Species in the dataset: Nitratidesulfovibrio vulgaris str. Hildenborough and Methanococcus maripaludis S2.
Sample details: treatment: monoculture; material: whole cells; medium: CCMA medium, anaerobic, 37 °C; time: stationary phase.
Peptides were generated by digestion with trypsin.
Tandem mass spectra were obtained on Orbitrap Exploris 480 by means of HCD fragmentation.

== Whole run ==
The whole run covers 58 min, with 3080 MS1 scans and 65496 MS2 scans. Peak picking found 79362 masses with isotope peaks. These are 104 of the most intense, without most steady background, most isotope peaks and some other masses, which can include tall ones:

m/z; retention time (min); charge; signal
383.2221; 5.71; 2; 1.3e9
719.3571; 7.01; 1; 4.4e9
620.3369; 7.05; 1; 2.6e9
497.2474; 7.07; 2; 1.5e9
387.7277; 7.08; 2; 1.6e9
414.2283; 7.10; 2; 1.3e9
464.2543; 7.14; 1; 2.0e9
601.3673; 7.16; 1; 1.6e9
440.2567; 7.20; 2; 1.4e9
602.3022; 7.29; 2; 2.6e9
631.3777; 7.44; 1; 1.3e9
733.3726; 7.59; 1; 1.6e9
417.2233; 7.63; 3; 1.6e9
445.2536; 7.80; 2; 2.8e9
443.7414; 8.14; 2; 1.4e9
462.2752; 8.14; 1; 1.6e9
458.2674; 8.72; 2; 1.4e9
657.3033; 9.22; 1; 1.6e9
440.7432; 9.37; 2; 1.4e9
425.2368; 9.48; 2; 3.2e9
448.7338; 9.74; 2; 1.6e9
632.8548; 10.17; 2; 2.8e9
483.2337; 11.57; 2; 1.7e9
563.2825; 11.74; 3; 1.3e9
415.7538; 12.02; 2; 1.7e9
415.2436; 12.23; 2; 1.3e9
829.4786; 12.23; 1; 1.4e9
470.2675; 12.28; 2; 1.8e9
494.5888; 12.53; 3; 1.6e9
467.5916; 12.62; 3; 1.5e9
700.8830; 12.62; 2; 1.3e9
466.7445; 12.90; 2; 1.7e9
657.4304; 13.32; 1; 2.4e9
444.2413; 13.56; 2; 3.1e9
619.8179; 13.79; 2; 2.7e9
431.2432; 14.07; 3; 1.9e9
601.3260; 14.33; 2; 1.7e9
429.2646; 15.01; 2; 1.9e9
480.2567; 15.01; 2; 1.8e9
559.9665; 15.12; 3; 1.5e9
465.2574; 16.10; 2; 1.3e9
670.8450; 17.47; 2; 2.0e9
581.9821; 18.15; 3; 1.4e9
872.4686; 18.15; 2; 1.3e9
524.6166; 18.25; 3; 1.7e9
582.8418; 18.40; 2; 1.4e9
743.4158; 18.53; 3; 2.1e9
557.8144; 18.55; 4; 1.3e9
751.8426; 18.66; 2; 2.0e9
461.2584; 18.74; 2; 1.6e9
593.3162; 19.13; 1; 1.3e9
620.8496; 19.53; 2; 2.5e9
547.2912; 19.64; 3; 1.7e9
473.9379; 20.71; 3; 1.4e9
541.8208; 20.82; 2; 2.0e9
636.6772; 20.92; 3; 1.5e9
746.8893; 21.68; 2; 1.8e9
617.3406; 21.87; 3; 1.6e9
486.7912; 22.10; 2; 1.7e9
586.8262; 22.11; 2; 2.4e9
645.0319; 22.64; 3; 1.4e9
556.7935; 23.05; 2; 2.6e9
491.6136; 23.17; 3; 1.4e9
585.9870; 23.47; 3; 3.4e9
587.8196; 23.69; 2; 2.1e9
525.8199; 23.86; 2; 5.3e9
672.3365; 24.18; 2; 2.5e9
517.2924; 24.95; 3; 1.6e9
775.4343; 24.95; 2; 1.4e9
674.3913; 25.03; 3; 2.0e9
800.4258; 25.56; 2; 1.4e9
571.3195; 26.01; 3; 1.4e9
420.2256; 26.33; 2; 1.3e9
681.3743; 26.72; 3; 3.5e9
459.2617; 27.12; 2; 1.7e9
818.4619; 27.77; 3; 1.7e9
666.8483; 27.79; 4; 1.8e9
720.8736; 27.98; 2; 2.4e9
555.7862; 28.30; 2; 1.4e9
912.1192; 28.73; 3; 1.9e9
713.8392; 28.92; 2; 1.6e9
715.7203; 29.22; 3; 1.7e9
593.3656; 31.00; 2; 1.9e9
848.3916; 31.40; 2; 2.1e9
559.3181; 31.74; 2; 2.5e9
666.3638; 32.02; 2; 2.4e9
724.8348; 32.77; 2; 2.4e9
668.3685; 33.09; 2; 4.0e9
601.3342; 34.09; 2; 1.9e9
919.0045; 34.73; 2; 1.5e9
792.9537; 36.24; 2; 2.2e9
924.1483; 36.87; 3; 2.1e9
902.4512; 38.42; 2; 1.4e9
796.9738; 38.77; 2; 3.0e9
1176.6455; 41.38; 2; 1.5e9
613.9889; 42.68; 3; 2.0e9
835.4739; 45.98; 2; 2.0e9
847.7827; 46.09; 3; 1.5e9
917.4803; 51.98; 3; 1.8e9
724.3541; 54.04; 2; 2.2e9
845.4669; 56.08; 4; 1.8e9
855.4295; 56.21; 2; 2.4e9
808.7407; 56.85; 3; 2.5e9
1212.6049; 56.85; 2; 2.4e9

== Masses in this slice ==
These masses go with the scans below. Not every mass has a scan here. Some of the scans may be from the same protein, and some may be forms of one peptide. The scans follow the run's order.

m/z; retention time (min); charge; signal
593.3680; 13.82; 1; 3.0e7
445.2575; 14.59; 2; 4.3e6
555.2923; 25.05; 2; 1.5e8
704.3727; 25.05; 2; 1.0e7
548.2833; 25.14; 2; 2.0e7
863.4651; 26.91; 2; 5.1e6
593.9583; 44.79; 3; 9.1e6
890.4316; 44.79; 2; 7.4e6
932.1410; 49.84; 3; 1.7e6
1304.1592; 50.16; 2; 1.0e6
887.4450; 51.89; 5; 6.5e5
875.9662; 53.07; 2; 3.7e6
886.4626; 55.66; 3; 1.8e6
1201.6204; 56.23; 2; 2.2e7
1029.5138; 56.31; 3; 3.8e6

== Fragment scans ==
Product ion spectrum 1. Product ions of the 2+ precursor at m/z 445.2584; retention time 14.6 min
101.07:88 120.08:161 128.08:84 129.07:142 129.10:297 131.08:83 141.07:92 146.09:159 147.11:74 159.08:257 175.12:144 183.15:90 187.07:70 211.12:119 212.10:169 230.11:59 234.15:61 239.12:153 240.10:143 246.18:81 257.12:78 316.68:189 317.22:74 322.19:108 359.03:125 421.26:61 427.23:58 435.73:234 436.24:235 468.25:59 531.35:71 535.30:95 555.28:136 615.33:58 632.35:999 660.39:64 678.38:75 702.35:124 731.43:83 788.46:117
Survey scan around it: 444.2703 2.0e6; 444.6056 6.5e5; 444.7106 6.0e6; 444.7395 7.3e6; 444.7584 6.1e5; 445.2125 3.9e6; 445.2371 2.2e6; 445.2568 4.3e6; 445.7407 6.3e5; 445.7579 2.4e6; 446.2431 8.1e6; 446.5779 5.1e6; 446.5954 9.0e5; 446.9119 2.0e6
Putative peptide: TGAVLATEK [0.60]
Source protein: Formate dehydrogenase 2 subunit beta (cytochrome c-553) (DVU_2811, Q727P4, Nitratidesulfovibrio vulgaris), if the peptide is right
Peak assignments: y1-H2O 129.10, a2 131.08, b2-H2O 141.07, y1 147.11, b2 159.08, b3-H2O 212.10, b3 230.11, y6-NH3²⁺ 322.19, y6 660.39, y7 731.43, y8 788.46

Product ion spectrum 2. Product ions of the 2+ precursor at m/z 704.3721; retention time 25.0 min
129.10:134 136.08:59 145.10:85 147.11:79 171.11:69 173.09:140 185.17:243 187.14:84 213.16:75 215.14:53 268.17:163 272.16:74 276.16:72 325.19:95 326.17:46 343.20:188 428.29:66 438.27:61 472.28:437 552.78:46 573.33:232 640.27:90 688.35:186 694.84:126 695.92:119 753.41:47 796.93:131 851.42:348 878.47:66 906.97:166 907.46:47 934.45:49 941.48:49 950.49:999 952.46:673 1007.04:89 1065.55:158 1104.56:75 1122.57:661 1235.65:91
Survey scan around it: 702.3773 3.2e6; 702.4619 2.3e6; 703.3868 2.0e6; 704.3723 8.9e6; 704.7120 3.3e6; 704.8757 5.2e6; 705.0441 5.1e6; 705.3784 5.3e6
Putative peptide: ATIGLTYDTPVEK [0.99]
Source protein: Mechanosensitive (MS) ion channel (MscMJ, Q6M0K6)
Peak assignments: y1-H2O 129.10, imm Y 136.08, a2 145.10, y1 147.11, int IG 171.11, b2 173.09, int TI-CO 187.14, int TI 215.14, b3-H2O 268.17, int TIG 272.16, y2 276.16, b4-H2O 325.19, int PVE 326.17, b4 343.20, b5-H2O 438.27, y4 472.28, y10-H2O²⁺ 552.78, y5 573.33, y6 688.35, y7 851.42, y8-H2O 934.45, y8 952.46, y9 1065.55, y10-H2O 1104.56, y10 1122.57, y11 1235.65

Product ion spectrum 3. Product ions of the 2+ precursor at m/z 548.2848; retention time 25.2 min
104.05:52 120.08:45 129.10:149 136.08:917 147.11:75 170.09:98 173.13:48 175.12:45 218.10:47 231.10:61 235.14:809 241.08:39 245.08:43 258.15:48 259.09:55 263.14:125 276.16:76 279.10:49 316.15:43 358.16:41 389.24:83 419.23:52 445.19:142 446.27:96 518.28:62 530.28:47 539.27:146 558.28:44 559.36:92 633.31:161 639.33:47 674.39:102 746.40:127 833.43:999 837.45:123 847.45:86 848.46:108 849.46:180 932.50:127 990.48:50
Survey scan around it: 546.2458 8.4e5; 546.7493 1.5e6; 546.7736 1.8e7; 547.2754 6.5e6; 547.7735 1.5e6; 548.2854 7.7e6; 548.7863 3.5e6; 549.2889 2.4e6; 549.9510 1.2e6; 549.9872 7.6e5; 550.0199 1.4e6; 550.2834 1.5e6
Putative peptide: YVSLDEIEK [0.98]
Source protein: Adenylosuccinate lyase (purB, Q6LYM0)
Peak assignments: y1-H2O 129.10, imm Y 136.08, y1 147.11, a2 235.14, int DE 245.08, y2-H2O 258.15, b2 263.14, y2 276.16, int SLD 316.15, int LDE 358.16, y3 389.24, int SLDE 445.19, y4 518.28, y5 633.31, y6 746.40, y7 833.43, y8 932.50

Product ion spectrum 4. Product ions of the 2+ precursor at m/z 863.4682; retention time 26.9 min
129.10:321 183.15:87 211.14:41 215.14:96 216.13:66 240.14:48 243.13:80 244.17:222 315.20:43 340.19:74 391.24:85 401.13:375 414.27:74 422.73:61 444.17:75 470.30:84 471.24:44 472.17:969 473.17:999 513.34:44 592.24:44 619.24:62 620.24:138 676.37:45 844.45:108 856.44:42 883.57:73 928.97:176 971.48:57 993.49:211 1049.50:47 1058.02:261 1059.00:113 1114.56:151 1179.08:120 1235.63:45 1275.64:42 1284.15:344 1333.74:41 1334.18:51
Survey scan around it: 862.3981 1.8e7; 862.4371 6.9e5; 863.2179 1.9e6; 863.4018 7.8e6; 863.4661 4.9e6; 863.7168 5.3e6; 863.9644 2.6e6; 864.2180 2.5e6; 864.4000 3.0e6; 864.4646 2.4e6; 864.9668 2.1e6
Putative peptide: no confident match

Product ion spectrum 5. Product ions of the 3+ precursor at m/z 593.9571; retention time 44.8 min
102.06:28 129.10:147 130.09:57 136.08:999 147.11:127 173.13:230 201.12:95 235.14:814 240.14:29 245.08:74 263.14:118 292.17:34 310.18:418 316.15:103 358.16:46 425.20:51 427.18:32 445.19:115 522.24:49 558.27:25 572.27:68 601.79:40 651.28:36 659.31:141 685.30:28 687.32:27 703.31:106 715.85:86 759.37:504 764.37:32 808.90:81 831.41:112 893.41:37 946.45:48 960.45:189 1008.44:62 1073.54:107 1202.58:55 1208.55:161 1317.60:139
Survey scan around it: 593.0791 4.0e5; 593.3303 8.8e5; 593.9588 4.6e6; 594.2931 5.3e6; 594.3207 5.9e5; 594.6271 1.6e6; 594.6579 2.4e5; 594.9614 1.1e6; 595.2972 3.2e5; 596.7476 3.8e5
Relative to scan 3, this peptide measures about 684.29 Da heavier. Recurring here: that scan's b2 and y1. Moved by the same mass: scan 3's y2 to 960.45 (y7 here), y3 to 1073.54 (y8 here), y4 to 1202.58 (y9 here), y5 to 1317.60 (y10 here).
Putative peptide: YVSLDEIEKMFDYK [0.99]
Source protein: Adenylosuccinate lyase (purB, Q6LYM0)
Peak assignments: imm E 102.06, y1-H2O 129.10, y1-NH3 130.09, imm Y 136.08, y1 147.11, int SL-CO 173.13, int SL 201.12, a2 235.14, int DE 245.08, b2 263.14, y2-H2O 292.17, y2 310.18, int SLD 316.15, int LDE 358.16, y3 425.20, int SLDE 445.19, int KMFD 522.24, y4 572.27, y9²⁺ 601.79, y10²⁺ 659.31, y5-H2O 685.30, y5 703.31, y11²⁺ 715.85, y12²⁺ 759.37, y13²⁺ 808.90, y6 831.41, y7 960.45, y8 1073.54, y9 1202.58, y10 1317.60

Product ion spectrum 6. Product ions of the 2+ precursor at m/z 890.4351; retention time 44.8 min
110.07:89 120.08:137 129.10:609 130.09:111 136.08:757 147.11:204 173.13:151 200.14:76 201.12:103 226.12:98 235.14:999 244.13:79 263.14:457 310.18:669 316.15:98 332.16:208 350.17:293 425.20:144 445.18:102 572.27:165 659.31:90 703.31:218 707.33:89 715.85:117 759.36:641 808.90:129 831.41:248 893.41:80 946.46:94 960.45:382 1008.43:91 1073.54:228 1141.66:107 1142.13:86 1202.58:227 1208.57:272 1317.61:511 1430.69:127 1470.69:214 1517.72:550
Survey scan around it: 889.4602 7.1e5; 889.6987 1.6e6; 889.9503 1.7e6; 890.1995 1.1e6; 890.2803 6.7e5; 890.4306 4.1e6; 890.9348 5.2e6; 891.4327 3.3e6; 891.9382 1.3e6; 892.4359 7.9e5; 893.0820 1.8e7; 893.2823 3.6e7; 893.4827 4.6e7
The same neutral mass as scan 5, at another charge and at about the same time. Shared peaks include scan 5's y7, y8, y9, y10, y10²⁺, y11²⁺, y12²⁺ and y13²⁺.
Putative peptide: YVSLDEIEKMFDYK [0.99]
Source protein: Adenylosuccinate lyase (purB, Q6LYM0)
Peak assignments: imm F 120.08, y1-H2O 129.10, y1-NH3 130.09, imm Y 136.08, y1 147.11, int SL-CO 173.13, int SL 201.12, a2 235.14, b2 263.14, y2 310.18, int SLD 316.15, b3-H2O 332.16, b3 350.17, y3 425.20, y4 572.27, y10²⁺ 659.31, y5 703.31, y11²⁺ 715.85, y12²⁺ 759.36, y13²⁺ 808.90, y6 831.41, y7 960.45, y8 1073.54, y9 1202.58, y10 1317.61, y11 1430.69, b12 1470.69, y12 1517.72

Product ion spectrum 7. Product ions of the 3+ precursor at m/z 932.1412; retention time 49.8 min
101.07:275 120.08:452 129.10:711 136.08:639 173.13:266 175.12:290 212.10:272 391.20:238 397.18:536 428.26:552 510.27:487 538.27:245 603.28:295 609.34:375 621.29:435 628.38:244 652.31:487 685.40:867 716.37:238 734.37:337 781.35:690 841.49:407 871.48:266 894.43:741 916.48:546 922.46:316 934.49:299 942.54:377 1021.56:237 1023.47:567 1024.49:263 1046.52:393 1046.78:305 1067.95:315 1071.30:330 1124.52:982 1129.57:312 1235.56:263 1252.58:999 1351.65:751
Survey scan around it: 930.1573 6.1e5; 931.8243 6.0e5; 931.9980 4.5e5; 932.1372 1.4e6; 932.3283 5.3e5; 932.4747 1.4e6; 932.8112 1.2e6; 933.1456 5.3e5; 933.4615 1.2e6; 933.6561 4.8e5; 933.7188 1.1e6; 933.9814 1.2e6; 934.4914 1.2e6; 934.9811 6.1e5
Putative peptide: SFGDTLITVPNANIVQTEIENFSER [0.99]
Source protein: Mechanosensitive (MS) ion channel (MscMJ, Q6M0K6)
Peak assignments: imm Q 101.07, imm F 120.08, y1 175.12, int PN 212.10, y3 391.20, int PNAN 397.18, int PNANI 510.27, y4 538.27, b6-H2O 603.28, int PNANIV 609.34, b6 621.29, y5 652.31, b7-H2O 716.37, b7 734.37, y6 781.35, y7 894.43, b9-H2O 916.48, b9 934.49, y8 1023.47, y9 1124.52, y10-NH3 1235.56, y10 1252.58, y11 1351.65

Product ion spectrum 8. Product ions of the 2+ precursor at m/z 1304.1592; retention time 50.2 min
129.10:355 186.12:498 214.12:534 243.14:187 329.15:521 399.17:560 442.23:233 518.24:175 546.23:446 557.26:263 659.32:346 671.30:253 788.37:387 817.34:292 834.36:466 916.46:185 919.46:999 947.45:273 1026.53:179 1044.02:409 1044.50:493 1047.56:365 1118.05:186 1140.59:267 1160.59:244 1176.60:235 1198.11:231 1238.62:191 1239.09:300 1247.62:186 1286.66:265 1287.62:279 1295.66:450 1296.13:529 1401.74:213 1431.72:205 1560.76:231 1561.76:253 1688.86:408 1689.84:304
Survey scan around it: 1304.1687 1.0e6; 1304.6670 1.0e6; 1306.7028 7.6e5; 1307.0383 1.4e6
Putative peptide: NVDLDNYINKIEEKPWDFIEI [0.85] or NVDLDNYINKIEEKPWDFIEL [0.15]
Source protein: Radical SAM core domain-containing protein (MMP1123, Q6LY68)
Peak assignments (top candidate): a2 186.12, b2 214.12, y2-H2O 243.14, b3 329.15, int PWD 399.17, b4 442.23, int PWDF 546.23, b5 557.26, int PWDFI 659.32, b6 671.30, int PWDFIE 788.37, b7-NH3 817.34, b7 834.36, y7 919.46, b8 947.45, b17²⁺ 1044.02, y8 1047.56, y9 1176.60, b20²⁺ 1238.62, y10-H2O 1287.62, precursor-NH3²⁺ 1295.66, b12 1431.72, b13 1560.76, b13 M+1 1561.76, b14 1688.86

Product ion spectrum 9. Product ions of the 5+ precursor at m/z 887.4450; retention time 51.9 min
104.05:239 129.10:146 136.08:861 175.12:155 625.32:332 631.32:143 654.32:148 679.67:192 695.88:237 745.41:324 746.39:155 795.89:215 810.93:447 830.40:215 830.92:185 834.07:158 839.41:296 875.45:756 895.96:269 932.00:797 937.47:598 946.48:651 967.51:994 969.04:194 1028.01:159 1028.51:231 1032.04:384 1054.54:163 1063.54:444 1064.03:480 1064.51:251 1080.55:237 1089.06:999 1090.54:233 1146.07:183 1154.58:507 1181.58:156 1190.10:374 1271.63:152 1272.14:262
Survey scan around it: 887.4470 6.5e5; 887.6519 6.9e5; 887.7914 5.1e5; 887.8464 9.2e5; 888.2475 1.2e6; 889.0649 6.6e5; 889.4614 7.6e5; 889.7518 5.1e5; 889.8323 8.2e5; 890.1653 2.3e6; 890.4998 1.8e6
Putative peptide: ALM[Oxidation]AETSWSAHKPEKLDTLMDK[Acetyl]TIEGLVNTTM[Oxidation]LRNEER [0.45] or ALM[Oxidation]AETSWSAHK[Acetyl]PEKLDTLMDKTIEGLVNTTM[Oxidation]LRNEER [0.05] or ALM[Oxidation]AETSWSAHKPEK[Acetyl]LDTLMDKTIEGLVNTTM[Oxidation]LRNEER [0.05]
Source protein: Amine oxidase, flavin-containing (DVU_0295, Q72FB9, Nitratidesulfovibrio vulgaris), if the peptide is right
Peak assignments (top candidate): imm M 104.05, y1 175.12, y16³⁺ 631.32, y12²⁺ 746.39, y14-H2O²⁺ 830.40, y14²⁺ 839.41, y15²⁺ 895.96, y16-H2O²⁺ 937.47, y16²⁺ 946.48, b19-H2O²⁺ 1054.54, b19²⁺ 1063.54, y8 1064.51, y18-NH3²⁺ 1080.55, y18²⁺ 1089.06, y19-NH3²⁺ 1146.07, y19²⁺ 1154.58, b22²⁺ 1271.63, b22²⁺ M+1 1272.14

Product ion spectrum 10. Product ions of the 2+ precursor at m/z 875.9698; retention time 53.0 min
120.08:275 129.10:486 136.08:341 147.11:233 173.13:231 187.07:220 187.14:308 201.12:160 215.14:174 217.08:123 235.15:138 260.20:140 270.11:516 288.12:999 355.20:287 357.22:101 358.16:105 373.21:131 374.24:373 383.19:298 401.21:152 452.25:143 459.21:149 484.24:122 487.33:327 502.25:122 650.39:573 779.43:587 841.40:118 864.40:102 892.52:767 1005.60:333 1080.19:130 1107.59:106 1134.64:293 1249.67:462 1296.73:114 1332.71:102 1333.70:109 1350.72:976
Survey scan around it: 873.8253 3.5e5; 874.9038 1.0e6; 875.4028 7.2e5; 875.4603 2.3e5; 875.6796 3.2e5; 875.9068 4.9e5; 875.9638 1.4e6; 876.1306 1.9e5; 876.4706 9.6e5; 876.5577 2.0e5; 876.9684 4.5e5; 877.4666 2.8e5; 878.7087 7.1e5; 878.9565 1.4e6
Putative peptide: ADTITDELLEYLNLK [0.90]
Source protein: Radical SAM core domain-containing protein (MMP1123, Q6LY68)
Peak assignments: y1-H2O 129.10, imm Y 136.08, y1 147.11, b2 187.07, int TI-CO 187.14, int TI 215.14, int DT 217.08, y2 260.20, b3-H2O 270.11, b3 288.12, y3-NH3 357.22, int DEL 358.16, a4 373.21, y3 374.24, b4-H2O 383.19, b4 401.21, int ITDE 459.21, b5-H2O 484.24, y4 487.33, b5 502.25, y5 650.39, y6 779.43, b8-H2O 841.40, y7 892.52, y8 1005.60, y9 1134.64, y10 1249.67, y11-H2O 1332.71, y11-NH3 1333.70, y11 1350.72

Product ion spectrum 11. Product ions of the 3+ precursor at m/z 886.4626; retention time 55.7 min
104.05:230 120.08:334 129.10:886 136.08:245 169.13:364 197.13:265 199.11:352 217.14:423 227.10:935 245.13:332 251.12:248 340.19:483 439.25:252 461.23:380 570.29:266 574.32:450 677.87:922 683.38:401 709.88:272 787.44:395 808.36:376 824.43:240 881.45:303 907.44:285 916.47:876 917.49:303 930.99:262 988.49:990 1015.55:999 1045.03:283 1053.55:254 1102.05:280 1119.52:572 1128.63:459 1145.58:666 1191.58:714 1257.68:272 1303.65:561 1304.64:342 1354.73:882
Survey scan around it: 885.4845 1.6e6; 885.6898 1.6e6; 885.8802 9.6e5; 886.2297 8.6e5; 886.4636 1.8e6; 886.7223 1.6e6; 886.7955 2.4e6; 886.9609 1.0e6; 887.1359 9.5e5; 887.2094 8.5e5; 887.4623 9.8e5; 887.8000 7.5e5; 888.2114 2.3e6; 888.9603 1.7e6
Putative peptide: MFDYKTYIGLAPEIVENVLNEAK [0.90]
Source protein: Adenylosuccinate lyase (purB, Q6LYM0)
Peak assignments: imm M 104.05, imm F 120.08, y1-H2O 129.10, imm Y 136.08, int PE-CO 199.11, int PE 227.10, a2 251.12, int PEI 340.19, int PEIV 439.25, y4 461.23, y5 574.32, y12²⁺ 677.87, y7 787.44, y8 916.47, y9 1015.55, b9 1119.52, y10 1128.63, y11 1257.68, b11 1303.65, y12 1354.73

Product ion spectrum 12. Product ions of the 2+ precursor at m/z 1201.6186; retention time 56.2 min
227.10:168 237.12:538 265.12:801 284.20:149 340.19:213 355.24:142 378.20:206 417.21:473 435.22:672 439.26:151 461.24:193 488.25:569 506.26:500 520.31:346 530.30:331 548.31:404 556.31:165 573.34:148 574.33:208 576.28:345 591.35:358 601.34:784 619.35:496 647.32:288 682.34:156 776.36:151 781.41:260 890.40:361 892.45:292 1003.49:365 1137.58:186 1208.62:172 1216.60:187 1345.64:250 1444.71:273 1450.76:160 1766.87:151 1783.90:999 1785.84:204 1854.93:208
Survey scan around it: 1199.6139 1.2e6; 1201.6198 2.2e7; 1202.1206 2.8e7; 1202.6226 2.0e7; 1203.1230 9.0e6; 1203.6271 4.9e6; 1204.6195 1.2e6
Putative peptide: TYIGLAPEIVENVLNEAKNWE [0.99]
Source protein: Adenylosuccinate lyase (purB, Q6LYM0)
Peak assignments: int PE 227.10, a2 237.12, b2 265.12, int IGL 284.20, int PEI 340.19, int IGLA 355.24, b3 378.20, b4-H2O 417.21, b4 435.22, int PEIV 439.26, a5 520.31, b5-H2O 530.30, b5 548.31, y4 576.28, a6 591.35, b6-H2O 601.34, b6 619.35, y5 647.32, int PEIVEN 682.34, y6 776.36, y7 890.40, y15²⁺ 892.45, y8 1003.49, y10 1216.60, y11 1345.64, y12 1444.71, y15-NH3 1766.87, y15 1783.90, y16 1854.93

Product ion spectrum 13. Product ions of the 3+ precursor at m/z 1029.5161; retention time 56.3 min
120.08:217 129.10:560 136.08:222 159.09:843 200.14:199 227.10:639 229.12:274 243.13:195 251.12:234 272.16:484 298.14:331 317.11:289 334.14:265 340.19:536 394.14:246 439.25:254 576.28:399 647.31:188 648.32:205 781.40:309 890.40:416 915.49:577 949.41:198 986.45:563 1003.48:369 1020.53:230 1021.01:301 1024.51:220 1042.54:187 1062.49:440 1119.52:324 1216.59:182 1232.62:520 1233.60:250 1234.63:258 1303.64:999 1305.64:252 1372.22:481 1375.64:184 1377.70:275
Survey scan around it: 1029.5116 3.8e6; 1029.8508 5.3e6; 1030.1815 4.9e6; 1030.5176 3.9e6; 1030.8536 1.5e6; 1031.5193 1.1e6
Compared with scan 11, this peptide measures about 429.16 Da heavier. Recurring here: that scan's b9 and b11. Moved by the same mass: that scan's y4 to 890.40 (y7 here), y5 to 1003.48 (y8 here), y7 to 1216.59 (y10 here).
Putative peptide: MFDYKTYIGLAPEIVENVLNEAKNWE [0.90]
Source protein: Adenylosuccinate lyase (purB, Q6LYM0)
Peak assignments: imm F 120.08, imm Y 136.08, imm W 159.09, int AK 200.14, int PE 227.10, int VE 229.12, int EI 243.13, a2 251.12, int APE 298.14, y2 334.14, int PEI 340.19, b3 394.14, int PEIV 439.25, y4 576.28, y5 647.31, y7 890.40, b7 949.41, y8-NH3 986.45, y8 1003.48, b18²⁺ 1042.54, b8 1062.49, b9 1119.52, y10 1216.59, b10 1232.62, b11 1303.64

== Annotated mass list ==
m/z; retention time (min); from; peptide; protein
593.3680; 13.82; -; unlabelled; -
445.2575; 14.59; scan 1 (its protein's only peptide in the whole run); TGAVLATEK (uncertain); DVU_2811, if the peptide is right (rests on one peptide)
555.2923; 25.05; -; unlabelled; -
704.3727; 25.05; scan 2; ATIGLTYDTPVEK; MscMJ
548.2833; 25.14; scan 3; YVSLDEIEK; purB
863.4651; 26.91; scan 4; unlabelled; -
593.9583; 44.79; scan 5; YVSLDEIEKMFDYK; purB
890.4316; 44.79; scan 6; YVSLDEIEKMFDYK; purB
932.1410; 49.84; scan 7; SFGDTLITVPNANIVQTEIENFSER; MscMJ
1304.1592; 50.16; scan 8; NVDLDNYINKIEEKPWDFIEI; Radical SAM core domain-containing protein (Q6LY68)
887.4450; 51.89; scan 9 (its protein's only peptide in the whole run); ALM[Oxidation]AETSWSAHKPEKLDTLMDK[Acetyl]TIEGLVNTTM[Oxidation]LRNEER (only a guess); Amine oxidase, flavin-containing (Q72FB9), if the peptide is right (rests on one peptide)
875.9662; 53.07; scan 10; ADTITDELLEYLNLK; Radical SAM core domain-containing protein (Q6LY68)
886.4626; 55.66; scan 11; MFDYKTYIGLAPEIVENVLNEAK; purB
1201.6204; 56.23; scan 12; TYIGLAPEIVENVLNEAKNWE; purB
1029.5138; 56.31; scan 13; MFDYKTYIGLAPEIVENVLNEAKNWE; purB

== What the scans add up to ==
- Scans 2 and 7: 2 peptides of Mechanosensitive (MS) ion channel (MscMJ, Q6M0K6). These scans cover residues 224-248 and 255-267 of its 351 residues.
- Scans 3, 5, 6, 11, 12 and 13: 5 peptides of Adenylosuccinate lyase (purB, Q6LYM0). These scans cover residues 415-449 of its 449 residues.
- Scans 8 and 10: 2 peptides of Radical SAM core domain-containing protein (MMP1123, Q6LY68). These scans cover residues 251-265 and 418-438 of its 438 residues.